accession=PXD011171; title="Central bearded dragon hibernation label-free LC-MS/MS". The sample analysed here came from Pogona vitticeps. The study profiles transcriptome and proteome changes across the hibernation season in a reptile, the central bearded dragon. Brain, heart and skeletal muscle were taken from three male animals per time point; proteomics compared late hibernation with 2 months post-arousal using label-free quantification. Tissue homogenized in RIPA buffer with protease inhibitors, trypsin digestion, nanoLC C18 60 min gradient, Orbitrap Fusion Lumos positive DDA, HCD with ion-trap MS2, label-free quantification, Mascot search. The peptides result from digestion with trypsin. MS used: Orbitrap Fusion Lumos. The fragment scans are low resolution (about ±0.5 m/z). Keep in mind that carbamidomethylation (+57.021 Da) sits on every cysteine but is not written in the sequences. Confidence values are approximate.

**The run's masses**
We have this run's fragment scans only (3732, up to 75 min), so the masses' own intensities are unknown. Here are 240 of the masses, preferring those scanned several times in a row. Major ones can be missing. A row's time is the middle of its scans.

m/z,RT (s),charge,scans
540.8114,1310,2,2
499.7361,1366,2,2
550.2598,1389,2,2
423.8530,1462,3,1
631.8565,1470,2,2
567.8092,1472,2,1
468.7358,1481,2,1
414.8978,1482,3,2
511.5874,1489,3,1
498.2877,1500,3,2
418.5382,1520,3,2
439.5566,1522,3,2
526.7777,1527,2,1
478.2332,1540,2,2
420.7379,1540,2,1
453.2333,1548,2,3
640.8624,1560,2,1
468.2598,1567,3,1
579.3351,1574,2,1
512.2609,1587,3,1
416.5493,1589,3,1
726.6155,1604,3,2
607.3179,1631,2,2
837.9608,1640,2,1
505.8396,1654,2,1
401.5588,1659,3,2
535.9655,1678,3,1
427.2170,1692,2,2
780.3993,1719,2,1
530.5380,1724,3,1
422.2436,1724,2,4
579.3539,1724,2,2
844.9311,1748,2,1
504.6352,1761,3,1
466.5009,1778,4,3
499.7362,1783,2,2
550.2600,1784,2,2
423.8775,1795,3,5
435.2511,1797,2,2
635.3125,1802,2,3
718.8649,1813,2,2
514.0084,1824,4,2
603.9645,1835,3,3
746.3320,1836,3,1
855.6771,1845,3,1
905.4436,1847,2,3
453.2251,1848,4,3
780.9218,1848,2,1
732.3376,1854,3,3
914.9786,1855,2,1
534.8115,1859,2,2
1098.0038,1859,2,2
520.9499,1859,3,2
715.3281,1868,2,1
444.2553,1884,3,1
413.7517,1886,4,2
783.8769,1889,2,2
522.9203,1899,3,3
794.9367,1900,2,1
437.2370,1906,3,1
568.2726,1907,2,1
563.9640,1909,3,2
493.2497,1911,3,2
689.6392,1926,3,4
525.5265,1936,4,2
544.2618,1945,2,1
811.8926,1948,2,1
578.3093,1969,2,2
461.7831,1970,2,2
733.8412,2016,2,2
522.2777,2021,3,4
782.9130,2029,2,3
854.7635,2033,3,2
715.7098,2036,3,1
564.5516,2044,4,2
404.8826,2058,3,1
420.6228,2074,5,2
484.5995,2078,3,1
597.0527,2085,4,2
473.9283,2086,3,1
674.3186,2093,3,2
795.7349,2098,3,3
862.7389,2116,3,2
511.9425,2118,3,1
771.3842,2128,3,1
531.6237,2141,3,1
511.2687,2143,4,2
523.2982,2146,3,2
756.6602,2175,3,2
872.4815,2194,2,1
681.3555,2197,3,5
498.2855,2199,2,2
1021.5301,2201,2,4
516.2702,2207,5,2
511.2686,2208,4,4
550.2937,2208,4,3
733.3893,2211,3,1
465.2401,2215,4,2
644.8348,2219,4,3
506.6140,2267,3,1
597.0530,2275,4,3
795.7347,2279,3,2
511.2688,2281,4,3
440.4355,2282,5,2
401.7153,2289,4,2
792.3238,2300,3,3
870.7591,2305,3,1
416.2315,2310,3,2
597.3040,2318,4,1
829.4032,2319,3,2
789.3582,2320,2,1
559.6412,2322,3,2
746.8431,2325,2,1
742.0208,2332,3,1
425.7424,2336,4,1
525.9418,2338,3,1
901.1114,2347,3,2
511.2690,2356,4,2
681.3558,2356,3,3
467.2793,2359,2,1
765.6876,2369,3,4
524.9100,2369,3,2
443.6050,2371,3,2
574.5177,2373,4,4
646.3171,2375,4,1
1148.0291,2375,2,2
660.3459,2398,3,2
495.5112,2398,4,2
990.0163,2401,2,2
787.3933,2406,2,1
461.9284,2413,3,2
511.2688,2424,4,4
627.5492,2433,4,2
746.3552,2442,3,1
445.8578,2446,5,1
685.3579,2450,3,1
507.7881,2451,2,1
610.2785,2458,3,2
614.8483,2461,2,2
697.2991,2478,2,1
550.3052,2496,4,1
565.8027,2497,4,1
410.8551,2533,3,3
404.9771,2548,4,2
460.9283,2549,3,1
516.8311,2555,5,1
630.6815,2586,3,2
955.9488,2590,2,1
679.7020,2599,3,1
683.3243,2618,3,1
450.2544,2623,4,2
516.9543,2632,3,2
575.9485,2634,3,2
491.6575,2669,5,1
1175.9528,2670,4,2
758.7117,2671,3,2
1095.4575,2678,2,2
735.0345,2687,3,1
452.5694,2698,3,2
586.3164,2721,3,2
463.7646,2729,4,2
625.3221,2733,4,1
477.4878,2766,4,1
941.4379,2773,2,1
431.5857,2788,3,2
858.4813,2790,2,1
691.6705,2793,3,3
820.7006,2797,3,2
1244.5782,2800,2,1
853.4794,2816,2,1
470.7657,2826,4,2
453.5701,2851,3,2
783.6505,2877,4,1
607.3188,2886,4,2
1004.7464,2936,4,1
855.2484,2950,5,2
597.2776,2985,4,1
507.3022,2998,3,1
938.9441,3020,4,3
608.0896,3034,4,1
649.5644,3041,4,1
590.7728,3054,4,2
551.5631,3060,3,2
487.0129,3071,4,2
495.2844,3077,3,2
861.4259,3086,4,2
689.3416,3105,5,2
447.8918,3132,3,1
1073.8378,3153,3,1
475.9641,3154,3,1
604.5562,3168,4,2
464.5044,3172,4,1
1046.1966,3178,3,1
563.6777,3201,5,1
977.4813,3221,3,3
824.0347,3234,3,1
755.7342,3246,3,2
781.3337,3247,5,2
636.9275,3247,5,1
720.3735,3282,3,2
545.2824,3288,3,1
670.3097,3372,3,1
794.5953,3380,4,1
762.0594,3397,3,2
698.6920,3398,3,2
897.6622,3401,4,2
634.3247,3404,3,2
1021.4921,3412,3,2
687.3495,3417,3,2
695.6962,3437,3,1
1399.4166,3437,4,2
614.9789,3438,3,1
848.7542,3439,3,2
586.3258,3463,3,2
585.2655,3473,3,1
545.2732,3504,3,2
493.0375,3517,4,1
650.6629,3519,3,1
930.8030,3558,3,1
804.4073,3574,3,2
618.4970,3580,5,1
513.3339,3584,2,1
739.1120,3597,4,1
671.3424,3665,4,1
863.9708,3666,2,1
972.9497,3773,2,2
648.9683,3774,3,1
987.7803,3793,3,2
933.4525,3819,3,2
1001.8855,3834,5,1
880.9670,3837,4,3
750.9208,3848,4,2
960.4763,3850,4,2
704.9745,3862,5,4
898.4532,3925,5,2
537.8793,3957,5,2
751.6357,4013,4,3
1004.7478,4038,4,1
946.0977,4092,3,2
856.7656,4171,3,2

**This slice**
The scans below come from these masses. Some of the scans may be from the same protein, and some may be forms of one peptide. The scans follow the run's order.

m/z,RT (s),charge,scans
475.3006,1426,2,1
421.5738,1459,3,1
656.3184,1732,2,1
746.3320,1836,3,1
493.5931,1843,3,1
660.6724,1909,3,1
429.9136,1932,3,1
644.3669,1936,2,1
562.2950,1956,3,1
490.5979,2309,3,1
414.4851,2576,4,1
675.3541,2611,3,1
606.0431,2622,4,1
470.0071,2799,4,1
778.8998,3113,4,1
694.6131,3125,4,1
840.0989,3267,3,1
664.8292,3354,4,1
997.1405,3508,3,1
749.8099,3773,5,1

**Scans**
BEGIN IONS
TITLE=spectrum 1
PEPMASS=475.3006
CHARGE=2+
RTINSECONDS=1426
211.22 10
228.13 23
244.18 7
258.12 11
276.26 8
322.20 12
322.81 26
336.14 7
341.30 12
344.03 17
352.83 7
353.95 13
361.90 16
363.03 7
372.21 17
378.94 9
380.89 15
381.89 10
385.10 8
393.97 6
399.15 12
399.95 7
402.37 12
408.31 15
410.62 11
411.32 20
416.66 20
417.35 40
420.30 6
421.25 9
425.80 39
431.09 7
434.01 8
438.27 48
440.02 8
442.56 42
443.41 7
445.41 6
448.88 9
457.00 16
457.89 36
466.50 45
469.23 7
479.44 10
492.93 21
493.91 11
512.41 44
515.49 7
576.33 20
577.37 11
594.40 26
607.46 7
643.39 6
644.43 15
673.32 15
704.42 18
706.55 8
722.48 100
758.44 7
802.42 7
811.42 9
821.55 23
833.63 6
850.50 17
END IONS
Best match: VQKRPPPK
Reliability: 0.99
From: Heterochromatin protein 1-binding protein 3 (HP1BP3, A0ABM5EK29)
Peak identities:
722.48 → y6
438.27 → y4
466.50 → precursor-18^2
512.41 → b4
425.80 → y7^2
594.40 → y5
228.13 → b2
850.50 → y7
361.90 → y6^2
341.30 → y3
421.25 → y4-17
706.55 → b6
244.18 → y2
420.30 → y4-18

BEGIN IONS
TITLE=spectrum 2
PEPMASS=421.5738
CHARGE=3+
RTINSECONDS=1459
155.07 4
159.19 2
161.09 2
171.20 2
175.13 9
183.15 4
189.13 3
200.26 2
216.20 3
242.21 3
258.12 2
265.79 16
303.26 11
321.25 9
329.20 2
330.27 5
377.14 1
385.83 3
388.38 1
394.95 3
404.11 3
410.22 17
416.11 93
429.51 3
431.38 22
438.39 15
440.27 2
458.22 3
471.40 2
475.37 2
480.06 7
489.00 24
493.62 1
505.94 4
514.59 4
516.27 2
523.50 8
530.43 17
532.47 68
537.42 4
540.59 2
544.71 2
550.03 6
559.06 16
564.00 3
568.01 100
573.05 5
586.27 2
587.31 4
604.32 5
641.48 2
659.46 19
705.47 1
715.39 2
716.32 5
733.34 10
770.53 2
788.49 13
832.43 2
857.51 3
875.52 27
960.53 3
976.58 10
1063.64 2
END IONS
Best match: no peptide assigned

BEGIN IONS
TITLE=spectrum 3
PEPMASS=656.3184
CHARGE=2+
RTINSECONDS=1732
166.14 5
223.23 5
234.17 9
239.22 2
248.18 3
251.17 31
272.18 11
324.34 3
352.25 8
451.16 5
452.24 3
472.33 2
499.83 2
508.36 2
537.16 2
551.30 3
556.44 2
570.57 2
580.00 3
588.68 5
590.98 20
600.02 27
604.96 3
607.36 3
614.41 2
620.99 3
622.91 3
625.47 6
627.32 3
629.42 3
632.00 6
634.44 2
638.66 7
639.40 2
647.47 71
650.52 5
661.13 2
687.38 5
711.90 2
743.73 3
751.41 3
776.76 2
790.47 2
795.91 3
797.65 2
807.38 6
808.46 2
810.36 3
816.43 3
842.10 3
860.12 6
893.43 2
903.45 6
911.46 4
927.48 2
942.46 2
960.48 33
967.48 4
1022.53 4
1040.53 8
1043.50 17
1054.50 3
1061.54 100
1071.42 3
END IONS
Best match: LHTGSESQAEPR
Reliability: 0.99
From: Rap1 GTPase-activating protein 2 isoform X1 (RAP1GAP2, A0ABM5EMF0)
Peak identities:
1061.54 → y10
647.47 → precursor-18^2
960.48 → y9
251.17 → b2
600.02 → y11^2
590.98 → y11-18^2
1043.50 → y10-18
272.18 → y2
234.17 → b2-17
1040.53 → b10
352.25 → b3
903.45 → y8
625.47 → b6
687.38 → y6
223.23 → a2
1022.53 → b10-18
911.46 → b9
816.43 → y7
324.34 → a3
607.36 → b6-18
942.46 → y9-18
893.43 → b9-18
472.33 → y4

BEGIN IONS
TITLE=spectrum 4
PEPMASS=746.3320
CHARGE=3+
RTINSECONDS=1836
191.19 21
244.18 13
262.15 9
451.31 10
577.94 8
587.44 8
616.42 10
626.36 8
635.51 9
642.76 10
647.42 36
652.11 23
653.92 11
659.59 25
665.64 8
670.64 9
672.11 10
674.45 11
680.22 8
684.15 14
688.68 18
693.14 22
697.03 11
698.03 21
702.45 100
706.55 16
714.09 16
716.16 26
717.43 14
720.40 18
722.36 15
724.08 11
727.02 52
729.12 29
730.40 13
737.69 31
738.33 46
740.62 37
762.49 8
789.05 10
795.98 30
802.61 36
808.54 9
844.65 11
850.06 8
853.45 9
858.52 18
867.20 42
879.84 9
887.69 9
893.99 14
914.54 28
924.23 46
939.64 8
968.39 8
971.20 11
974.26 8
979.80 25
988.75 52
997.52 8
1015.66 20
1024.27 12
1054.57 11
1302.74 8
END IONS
Best match: KASKNAENATTGETAEENEAGD
Reliability: 0.99
From: Proliferation-associated protein 2G4 (PA2G4, A0A6J0STW9)
Peak identities:
702.45 → b14^2
988.75 → b19^2
924.23 → b18^2
738.33 → b15^2
867.20 → b17^2
740.62 → precursor-18^3
802.61 → b16^2
914.54 → b9
659.59 → b19^3
652.11 → b13^2
191.19 → y2
1015.66 → b10
1024.27 → b20^2
616.42 → b18^3 or y6-18
262.15 → y3
587.44 → b12^2
1302.74 → b13
997.52 → b10-18

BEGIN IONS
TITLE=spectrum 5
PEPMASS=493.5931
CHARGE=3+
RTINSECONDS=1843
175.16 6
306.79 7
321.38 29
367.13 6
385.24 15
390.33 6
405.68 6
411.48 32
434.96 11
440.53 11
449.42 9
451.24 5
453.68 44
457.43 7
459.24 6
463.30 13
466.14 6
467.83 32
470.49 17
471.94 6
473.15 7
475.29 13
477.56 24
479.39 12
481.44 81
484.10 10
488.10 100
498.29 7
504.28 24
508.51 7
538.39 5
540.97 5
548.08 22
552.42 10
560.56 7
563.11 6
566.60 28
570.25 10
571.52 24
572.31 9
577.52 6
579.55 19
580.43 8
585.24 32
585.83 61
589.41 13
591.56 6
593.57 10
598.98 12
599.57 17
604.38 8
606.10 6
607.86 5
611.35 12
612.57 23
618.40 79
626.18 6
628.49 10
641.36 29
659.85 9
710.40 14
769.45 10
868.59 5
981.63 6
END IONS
Best match: CSHLLVKHNQSR
Reliability: 0.99
From: Peptidyl-prolyl cis-trans isomerase (PIN1, A0A6J0SEX4)
Peak identities:
411.48 → y10^3
641.36 → y5
321.38 → y5^2
504.28 → y4
548.08 → y9^2
385.24 → b3 or y6^2
710.40 → b6
479.39 → b8-18^2
611.35 → b5
440.53 → y11^3
434.96 → y7^2
769.45 → y6
659.85 → y11^2
498.29 → b4
981.63 → y8
390.33 → y3
175.16 → y1
367.13 → b3-18
868.59 → y7

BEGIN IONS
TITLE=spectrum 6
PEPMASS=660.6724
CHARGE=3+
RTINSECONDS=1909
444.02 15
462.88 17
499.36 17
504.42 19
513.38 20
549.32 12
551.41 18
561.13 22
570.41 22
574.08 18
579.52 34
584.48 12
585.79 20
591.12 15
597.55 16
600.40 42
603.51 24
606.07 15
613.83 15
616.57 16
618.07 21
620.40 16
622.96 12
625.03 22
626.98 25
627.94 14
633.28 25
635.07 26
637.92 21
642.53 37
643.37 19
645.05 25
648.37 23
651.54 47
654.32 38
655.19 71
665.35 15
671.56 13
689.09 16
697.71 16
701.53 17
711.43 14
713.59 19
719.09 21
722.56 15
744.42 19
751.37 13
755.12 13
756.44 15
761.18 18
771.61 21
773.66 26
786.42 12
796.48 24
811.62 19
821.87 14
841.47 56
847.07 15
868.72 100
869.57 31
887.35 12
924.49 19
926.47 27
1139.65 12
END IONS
Best match: SHARTGSVQTNPSGTPVAGR
Reliability: 0.90
From: Regulating synaptic membrane exocytosis protein 2 isoform X41 (RIMS2, A0ABM5GCG5)
Peak identities:
841.47 → y9
600.40 → y6
642.53 → y13^2
796.48 → b8
570.41 → b11^2
513.38 → b10^2
744.42 → y8
924.49 → b9
462.88 → b9^2
499.36 → y5
1139.65 → b11

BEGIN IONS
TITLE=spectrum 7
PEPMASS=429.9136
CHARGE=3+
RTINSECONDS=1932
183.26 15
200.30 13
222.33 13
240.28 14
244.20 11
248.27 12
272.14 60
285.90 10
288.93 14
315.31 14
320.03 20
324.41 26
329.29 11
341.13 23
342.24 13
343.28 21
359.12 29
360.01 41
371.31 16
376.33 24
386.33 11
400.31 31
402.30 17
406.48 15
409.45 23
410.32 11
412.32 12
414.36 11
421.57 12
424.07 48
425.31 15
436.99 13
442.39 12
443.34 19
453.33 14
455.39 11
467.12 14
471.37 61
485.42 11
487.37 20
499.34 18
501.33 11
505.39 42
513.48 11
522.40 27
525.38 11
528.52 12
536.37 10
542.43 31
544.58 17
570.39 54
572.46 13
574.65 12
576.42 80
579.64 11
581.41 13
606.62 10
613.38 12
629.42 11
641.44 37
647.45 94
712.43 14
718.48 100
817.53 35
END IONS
Best match: AKDGVVAAAEKTK
Reliability: 0.99
From: Alpha-synuclein (SNCA, A0A6J0U1H5)
Peak identities:
718.48 → y7
647.45 → y6
576.42 → y5
471.37 → b5
570.39 → b6
424.07 → precursor-18^3
505.39 → y4
360.01 → y7^2
641.44 → b7
817.53 → y8
324.41 → y6^2
376.33 → y3
409.45 → y8^2
487.37 → y10^2 or y4-18
443.34 → a5
288.93 → y5^2
453.33 → b5-18
315.31 → b3 or y6-18^2
712.43 → b8
200.30 → b2
248.27 → y2
285.90 → b6^2

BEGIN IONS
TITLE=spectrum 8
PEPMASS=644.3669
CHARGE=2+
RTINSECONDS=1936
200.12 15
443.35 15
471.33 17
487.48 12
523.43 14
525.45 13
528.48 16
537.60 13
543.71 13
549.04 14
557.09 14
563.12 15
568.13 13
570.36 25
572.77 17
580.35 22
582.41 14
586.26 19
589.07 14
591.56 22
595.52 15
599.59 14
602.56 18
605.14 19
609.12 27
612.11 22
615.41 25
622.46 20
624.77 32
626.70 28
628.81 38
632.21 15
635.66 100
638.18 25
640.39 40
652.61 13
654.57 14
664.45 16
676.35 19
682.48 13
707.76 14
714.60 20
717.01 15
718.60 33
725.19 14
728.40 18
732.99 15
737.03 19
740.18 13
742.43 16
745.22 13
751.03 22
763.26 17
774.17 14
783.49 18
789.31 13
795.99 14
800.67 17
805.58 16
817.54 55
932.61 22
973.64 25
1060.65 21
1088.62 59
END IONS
Same neutral mass as scan 7, at another charge and at about the same time. Shared peaks include scan 7's b2, b5, b6, y7 and y8.
Best match: AKDGVVAAAEKTK
Reliability: 0.99
From: Alpha-synuclein (SNCA, A0A6J0U1H5)
Peak identities:
635.66 → precursor-18^2
1088.62 → y11
817.54 → y8
718.60 → y7
609.12 → y12^2
570.36 → b6
973.64 → y10
783.49 → b9
471.33 → b5
443.35 → a5
200.12 → b2

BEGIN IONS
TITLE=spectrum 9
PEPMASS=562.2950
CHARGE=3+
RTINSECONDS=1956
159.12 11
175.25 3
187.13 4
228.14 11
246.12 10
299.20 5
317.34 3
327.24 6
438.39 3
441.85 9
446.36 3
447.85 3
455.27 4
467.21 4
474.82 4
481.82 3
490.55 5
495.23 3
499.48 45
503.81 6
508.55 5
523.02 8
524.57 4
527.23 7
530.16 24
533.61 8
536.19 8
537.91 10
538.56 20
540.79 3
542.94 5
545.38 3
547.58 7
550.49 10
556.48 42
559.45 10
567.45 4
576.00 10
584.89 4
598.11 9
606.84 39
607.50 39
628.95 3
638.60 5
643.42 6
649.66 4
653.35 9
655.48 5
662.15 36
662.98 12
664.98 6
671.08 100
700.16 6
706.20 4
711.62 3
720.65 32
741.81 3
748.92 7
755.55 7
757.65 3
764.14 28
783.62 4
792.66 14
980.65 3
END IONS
Best match: TGSVQTNPSGTPVAGRR
Reliability: 0.99
From: Regulating synaptic membrane exocytosis protein 2 isoform X41 (RIMS2, A0ABM5GCG5)
Peak identities:
671.08 → y13^2
499.48 → y10^2
606.84 → y12^2
720.65 → y14^2
764.14 → y15^2
792.66 → y16^2
228.14 → b3-18
159.12 → b2
246.12 → b3
441.85 → y9-18^2 or y13-18^3
598.11 → y12-18^2
655.48 → y6
455.27 → b5-18
175.25 → y1

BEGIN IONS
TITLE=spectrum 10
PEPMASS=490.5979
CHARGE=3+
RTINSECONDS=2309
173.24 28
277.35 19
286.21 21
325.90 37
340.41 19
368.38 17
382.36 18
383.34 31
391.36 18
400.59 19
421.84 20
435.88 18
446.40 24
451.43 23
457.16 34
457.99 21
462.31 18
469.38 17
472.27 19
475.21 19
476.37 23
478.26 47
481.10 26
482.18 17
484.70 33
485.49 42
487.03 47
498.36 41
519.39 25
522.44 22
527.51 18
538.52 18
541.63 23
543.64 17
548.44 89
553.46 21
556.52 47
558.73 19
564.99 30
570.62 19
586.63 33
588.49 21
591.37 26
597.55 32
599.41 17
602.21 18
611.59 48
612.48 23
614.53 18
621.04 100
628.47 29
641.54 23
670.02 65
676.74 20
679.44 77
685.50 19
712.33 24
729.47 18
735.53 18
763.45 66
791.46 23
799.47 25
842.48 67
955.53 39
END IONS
Best match: TKEGVLYMGSKTR
Reliability: 0.99
From: Alpha-synuclein (SNCA, A0A6J0U1H5)
Peak identities:
621.04 → y11^2
548.44 → y5
679.44 → y6
842.48 → y7
556.52 → y10^2
478.26 → y8^2
498.36 → b5-17
955.53 → y8
457.16 → y12^3
484.70 → precursor-18^3
628.47 → b6
791.46 → b7
421.84 → y7^2
340.41 → y6^2

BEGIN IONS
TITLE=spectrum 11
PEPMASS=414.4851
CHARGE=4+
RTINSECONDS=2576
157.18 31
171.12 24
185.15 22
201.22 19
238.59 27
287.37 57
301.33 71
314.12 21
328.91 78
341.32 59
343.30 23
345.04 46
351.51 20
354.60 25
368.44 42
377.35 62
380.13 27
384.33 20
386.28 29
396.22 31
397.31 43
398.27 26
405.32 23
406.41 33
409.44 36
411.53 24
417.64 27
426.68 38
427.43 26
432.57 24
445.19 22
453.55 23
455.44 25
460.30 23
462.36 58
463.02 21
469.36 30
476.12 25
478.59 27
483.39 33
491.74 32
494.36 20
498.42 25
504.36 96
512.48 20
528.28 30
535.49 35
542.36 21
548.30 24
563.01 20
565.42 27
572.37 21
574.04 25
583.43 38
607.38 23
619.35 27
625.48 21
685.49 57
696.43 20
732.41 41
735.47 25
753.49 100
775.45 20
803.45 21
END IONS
Best match: AIRYPMAVGLNKGHK
Reliability: 0.99
From: 60S ribosomal protein L36 (RPL36, A0A6J0SP08)
Peak identities:
753.49 → y7
504.36 → b4
301.33 → b5^2
377.35 → y7^2
341.32 → b3 or y3
462.36 → y9^2
732.41 → b6
426.68 → y8^2
583.43 → y5
157.18 → a2
469.36 → y4
565.42 → y5-18
171.12 → y3^2 or b3^2
185.15 → b2
803.45 → b7
696.43 → y6

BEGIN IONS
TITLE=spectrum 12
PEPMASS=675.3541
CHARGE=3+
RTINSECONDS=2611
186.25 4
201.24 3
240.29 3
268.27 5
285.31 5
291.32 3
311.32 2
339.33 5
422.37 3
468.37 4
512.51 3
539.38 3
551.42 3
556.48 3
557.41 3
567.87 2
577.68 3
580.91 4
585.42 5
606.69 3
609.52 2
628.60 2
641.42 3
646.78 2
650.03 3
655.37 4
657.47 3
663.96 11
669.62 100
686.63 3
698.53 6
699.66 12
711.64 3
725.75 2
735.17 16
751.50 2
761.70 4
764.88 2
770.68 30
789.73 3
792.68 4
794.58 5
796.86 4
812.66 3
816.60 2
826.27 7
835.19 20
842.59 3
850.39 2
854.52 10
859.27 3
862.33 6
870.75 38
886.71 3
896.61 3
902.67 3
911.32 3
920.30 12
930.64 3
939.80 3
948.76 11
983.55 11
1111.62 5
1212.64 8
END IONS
Best match: QGVAEAAGKTKEGVLYMGSK
Reliability: 0.99
From: Alpha-synuclein (SNCA, A0A6J0U1H5)
Peak identities:
669.62 → precursor-18^3
870.75 → y17^2
770.68 → y15^2
835.19 → y16^2
735.17 → y14^2
699.66 → y13^2
920.30 → y18^2
948.76 → y19^2
983.55 → y9
663.96 → b14^2
854.52 → y8
1212.64 → y11
698.53 → y6
585.42 → y5
285.31 → b3
339.33 → b4-17
268.27 → b3-17
794.58 → b9-18
1111.62 → y10
468.37 → b5-17
186.25 → b2
422.37 → y4
539.38 → b6-17
291.32 → y3
812.66 → b9

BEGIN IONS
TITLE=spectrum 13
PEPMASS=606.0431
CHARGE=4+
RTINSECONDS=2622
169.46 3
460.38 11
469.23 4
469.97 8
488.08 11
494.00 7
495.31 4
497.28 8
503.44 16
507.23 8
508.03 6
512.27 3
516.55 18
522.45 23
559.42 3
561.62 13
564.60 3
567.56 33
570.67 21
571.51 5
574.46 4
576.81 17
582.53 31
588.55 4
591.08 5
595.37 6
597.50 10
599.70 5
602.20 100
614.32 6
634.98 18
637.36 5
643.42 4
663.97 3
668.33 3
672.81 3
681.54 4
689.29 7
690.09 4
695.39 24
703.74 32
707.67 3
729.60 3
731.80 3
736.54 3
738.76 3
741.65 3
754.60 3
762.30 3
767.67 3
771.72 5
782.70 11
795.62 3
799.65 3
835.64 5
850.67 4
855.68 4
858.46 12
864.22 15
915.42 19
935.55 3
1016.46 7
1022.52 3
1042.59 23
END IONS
Best match: EGNVRVSRELAGHTGYLSCCR
Reliability: 0.99
From: Guanine nucleotide-binding protein G(I)/G(S)/G(T) subunit beta-1 (GNB1, A0ABM5EKQ1)
Peak identities:
703.74 → b13^2
582.53 → y4
695.39 → y5
915.42 → y7
634.98 → b12^2
864.22 → b16^2
858.46 → y6
782.70 → b15^2
597.50 → b11-18^2 or y10-17^2
1016.46 → y8
495.31 → y3

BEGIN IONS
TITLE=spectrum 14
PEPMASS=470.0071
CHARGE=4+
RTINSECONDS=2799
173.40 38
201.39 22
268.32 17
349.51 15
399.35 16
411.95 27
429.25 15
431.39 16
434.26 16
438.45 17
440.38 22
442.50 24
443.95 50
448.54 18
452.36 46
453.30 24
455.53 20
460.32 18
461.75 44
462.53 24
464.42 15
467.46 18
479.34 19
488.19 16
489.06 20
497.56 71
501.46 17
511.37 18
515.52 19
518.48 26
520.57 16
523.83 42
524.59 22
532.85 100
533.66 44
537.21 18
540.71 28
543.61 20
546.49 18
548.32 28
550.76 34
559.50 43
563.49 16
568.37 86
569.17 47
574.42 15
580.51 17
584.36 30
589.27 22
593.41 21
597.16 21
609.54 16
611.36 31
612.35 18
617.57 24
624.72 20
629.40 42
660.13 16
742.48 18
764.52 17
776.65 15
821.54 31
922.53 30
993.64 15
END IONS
Best match: TVEGAGNIAAATGFVKKDK
Reliability: 0.99
From: Alpha-synuclein (SNCA, A0A6J0U1H5)
Peak identities:
532.85 → y10^2
568.37 → y11^2
497.56 → y9^2
629.40 → b7
173.40 → a2
611.36 → b7-18
821.54 → y7
922.53 → y8
518.48 → y4
617.57 → y5
440.38 → b5-18
201.39 → b2
515.52 → b6
742.48 → b8
764.52 → y6
993.64 → y9

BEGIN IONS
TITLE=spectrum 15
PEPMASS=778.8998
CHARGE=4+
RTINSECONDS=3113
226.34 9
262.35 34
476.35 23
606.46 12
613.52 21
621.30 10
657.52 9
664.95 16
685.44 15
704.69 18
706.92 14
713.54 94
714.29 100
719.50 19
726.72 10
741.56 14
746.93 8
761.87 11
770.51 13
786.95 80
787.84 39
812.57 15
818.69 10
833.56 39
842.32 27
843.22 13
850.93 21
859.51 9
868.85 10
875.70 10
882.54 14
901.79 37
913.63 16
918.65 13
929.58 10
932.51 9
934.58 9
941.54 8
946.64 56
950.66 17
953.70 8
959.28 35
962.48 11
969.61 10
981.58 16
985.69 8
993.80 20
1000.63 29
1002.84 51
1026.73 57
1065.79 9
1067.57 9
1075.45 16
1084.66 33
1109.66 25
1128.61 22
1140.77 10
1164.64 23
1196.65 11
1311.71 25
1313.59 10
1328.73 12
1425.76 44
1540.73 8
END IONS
Best match: KVPQGPPEIYSDTQFPSLQSTAKHVDSR
Reliability: 0.99
From: Protein CDV3 homolog isoform X1 (CDV3, A0A6J0UI03)
Peak identities:
713.54 → y13^2
786.95 → y14^2
946.64 → b9
1002.84 → y18^2
1425.76 → y13
833.56 → b8
901.79 → y16^2
959.28 → y17^2
262.35 → y2
1000.63 → y9
1311.71 → b12
1109.66 → b10
476.35 → y4
1128.61 → y10
850.93 → y15^2
613.52 → y5
913.63 → y8
664.95 → y12^2
812.57 → y7
706.92 → b13^2
741.56 → y6
918.65 → a9
1328.73 → y12
868.85 → y23^3
929.58 → b9-17
1140.77 → y20^2
1540.73 → b14

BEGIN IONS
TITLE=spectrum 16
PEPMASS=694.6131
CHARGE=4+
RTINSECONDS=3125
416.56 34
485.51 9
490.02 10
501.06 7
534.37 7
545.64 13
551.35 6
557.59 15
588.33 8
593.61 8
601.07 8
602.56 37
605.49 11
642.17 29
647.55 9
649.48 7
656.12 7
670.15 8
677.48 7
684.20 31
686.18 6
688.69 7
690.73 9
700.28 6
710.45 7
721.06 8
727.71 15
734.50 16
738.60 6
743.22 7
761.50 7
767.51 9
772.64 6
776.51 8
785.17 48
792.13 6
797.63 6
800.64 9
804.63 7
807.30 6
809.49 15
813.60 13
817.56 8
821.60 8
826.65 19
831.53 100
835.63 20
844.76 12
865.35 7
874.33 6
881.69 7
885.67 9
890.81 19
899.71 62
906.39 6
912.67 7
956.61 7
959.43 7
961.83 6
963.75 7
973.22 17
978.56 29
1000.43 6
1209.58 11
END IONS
Best match: TRKVPQGPPEIYSDTQFPSLQSTAK
Reliability: 0.99
From: Protein CDV3 homolog isoform X1 (CDV3, A0A6J0UI03)
Peak identities:
831.53 → y8
899.71 → b16^2
785.17 → b14^2
602.56 → b11^2
416.56 → y8^2
684.20 → b12^2
978.56 → y9
835.63 → b15^2
826.65 → b15-18^2
890.81 → b16-18^2
973.22 → b17^2
734.50 → y7
557.59 → b15^3
727.71 → b13^2
813.60 → y8-18
490.02 → y9^2
647.55 → y6
485.51 → b4 or b13^3
767.51 → b7
534.37 → y5
710.45 → b6
956.61 → y17^2

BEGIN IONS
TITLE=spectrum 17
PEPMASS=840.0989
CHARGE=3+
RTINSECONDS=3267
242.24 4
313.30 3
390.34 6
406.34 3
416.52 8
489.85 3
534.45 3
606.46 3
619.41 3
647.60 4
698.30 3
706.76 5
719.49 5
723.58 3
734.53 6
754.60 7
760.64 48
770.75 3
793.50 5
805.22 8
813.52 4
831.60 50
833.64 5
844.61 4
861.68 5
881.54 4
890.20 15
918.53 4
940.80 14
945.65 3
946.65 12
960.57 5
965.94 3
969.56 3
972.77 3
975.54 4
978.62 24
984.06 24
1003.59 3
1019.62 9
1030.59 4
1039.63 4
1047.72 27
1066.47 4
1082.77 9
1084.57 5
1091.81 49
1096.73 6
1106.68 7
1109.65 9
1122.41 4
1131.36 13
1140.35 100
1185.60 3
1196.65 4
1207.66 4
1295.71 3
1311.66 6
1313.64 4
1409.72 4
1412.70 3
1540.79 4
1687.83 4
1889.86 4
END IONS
Relative to scan 16, this peptide measures about 257.15 Da lighter. The peaks in common include scan 16's y5, y7, y8, y8^2, y9 and y9^2. Shifted by that mass, divided by the ion's charge: that scan's b17^2 to 844.61 (b15^2 here).
Best match: KVPQGPPEIYSDTQFPSLQSTAK
Reliability: 0.99
From: Protein CDV3 homolog isoform X1 (CDV3, A0A6J0UI03)
Peak identities:
831.60 → y8
1091.81 → b20-18^2
984.06 → b18-18^2
978.62 → y9
946.65 → b9
1109.65 → b10
416.52 → y8^2
1106.68 → y10
734.53 → y7
1311.66 → b12
833.64 → b8
960.57 → y9-18
1196.65 → b11
1540.79 → b14
1207.66 → y11
1409.72 → y13
844.61 → b15^2
1687.83 → b15
813.52 → y8-18
406.34 → y4
534.45 → y5
1412.70 → b13
489.85 → y9^2

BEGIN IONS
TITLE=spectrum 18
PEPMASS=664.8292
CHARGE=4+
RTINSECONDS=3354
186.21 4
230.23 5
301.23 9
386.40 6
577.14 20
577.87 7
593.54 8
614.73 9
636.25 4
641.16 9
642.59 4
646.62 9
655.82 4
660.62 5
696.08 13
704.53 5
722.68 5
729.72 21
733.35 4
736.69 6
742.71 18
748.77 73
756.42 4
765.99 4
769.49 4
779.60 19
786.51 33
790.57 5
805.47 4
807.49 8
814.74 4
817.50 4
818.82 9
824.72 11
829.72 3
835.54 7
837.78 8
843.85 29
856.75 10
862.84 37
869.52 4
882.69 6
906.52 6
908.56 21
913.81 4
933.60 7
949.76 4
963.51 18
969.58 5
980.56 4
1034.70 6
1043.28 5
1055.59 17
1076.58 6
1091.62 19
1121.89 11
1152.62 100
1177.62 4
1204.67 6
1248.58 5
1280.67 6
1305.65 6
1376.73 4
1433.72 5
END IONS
Best match: AGGDLGTFGRGQMQKPFEDASFALR
Reliability: 0.99
From: Peptidyl-prolyl cis-trans isomerase (PIN1, A0A6J0SEX4)
Peak identities:
1152.62 → y10
748.77 → y20^3
862.84 → y24^3 or y15^2
786.51 → y21^3
843.85 → y23^3
908.56 → y8
729.72 → y19^3
577.14 → y10^2
779.60 → y7
1055.59 → y9
696.08 → y18^3 or y12-18^2
824.72 → y22^3
301.23 → b4
818.82 → y22-18^3 or y22-17^3
593.54 → y5
1280.67 → y11
1248.58 → b13
969.58 → y17^2
1043.28 → y18^2
1376.73 → b14
186.21 → b3

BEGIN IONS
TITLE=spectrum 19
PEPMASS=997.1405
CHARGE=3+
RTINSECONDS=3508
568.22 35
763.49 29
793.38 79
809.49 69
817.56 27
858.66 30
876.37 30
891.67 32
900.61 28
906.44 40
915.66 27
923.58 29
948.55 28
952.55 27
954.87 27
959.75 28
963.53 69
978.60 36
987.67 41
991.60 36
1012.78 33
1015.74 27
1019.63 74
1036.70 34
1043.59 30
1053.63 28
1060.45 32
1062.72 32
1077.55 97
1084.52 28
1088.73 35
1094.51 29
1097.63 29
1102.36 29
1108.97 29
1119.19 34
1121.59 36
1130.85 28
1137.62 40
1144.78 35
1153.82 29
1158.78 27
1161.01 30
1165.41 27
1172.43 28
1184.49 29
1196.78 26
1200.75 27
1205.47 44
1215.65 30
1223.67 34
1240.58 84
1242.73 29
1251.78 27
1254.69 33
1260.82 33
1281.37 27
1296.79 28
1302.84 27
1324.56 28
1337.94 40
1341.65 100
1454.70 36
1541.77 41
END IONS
Best match: TQHNTLNPIWNESLTYNGITAEDMAR
Reliability: 0.90
From: Double C2-like domain-containing protein alpha (DOC2A, A0A6J0U5J0)
Peak identities:
1341.65 → y12
1077.55 → y10
1240.58 → y11
793.38 → y7
1019.63 → b9
809.49 → b7
963.53 → y9
1541.77 → y14
906.44 → y8 or b8
1454.70 → y13
1324.56 → y12-17

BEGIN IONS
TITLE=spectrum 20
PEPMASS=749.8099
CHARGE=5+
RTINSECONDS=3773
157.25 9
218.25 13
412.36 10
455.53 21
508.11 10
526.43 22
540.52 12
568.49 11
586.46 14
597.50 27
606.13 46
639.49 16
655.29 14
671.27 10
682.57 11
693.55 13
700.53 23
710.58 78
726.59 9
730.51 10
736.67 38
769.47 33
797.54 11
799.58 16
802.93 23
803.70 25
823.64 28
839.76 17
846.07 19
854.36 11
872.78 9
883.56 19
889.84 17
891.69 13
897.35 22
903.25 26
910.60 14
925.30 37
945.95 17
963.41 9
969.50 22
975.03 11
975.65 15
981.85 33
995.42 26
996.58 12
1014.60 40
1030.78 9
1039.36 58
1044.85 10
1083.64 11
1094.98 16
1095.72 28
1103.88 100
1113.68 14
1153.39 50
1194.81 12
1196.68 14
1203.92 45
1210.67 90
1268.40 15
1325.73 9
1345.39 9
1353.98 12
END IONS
Best match: no peptide assigned

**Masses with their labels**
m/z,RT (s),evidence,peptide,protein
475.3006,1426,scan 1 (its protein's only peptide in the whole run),VQKRPPPK,HP1BP3 (rests on one peptide)
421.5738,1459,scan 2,unassigned,-
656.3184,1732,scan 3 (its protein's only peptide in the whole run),LHTGSESQAEPR,RAP1GAP2 (rests on one peptide)
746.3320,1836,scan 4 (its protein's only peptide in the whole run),KASKNAENATTGETAEENEAGD,PA2G4 (rests on one peptide)
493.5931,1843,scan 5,CSHLLVKHNQSR,PIN1
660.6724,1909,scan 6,SHARTGSVQTNPSGTPVAGR,RIMS2
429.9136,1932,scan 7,AKDGVVAAAEKTK,SNCA
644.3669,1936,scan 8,AKDGVVAAAEKTK,SNCA
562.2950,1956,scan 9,TGSVQTNPSGTPVAGRR,RIMS2
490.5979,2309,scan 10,TKEGVLYMGSKTR,SNCA
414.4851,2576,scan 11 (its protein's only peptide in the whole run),AIRYPMAVGLNKGHK,RPL36 (rests on one peptide)
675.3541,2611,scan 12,QGVAEAAGKTKEGVLYMGSK,SNCA
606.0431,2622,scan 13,EGNVRVSRELAGHTGYLSCCR,GNB1
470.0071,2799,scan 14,TVEGAGNIAAATGFVKKDK,SNCA
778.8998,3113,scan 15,KVPQGPPEIYSDTQFPSLQSTAKHVDSR,CDV3
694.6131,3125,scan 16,TRKVPQGPPEIYSDTQFPSLQSTAK,CDV3
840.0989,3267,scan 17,KVPQGPPEIYSDTQFPSLQSTAK,CDV3
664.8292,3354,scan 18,AGGDLGTFGRGQMQKPFEDASFALR,PIN1
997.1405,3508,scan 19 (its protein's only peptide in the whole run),TQHNTLNPIWNESLTYNGITAEDMAR,DOC2A (rests on one peptide)
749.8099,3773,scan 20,unassigned,-

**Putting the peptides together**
- Scans 5 and 18: 2 peptides of Peptidyl-prolyl cis-trans isomerase (PIN1, A0A6J0SEX4). These scans cover residues 53-64 and 114-138 of its 159 residues.
- Scans 6 and 9: 2 peptides of Regulating synaptic membrane exocytosis protein 2 isoform X41 (RIMS2, A0ABM5GCG5). These scans cover residues 1307-1327 of its 1838 residues.
- Scans 7, 8, 10, 12 and 14: 4 peptides of Alpha-synuclein (SNCA, A0A6J0U1H5). These scans cover residues 11-45 and 81-99 of its 140 residues.
- Scans 15, 16 and 17: 3 peptides of Protein CDV3 homolog isoform X1 (CDV3, A0A6J0UI03). These scans cover residues 173-202 of its 244 residues.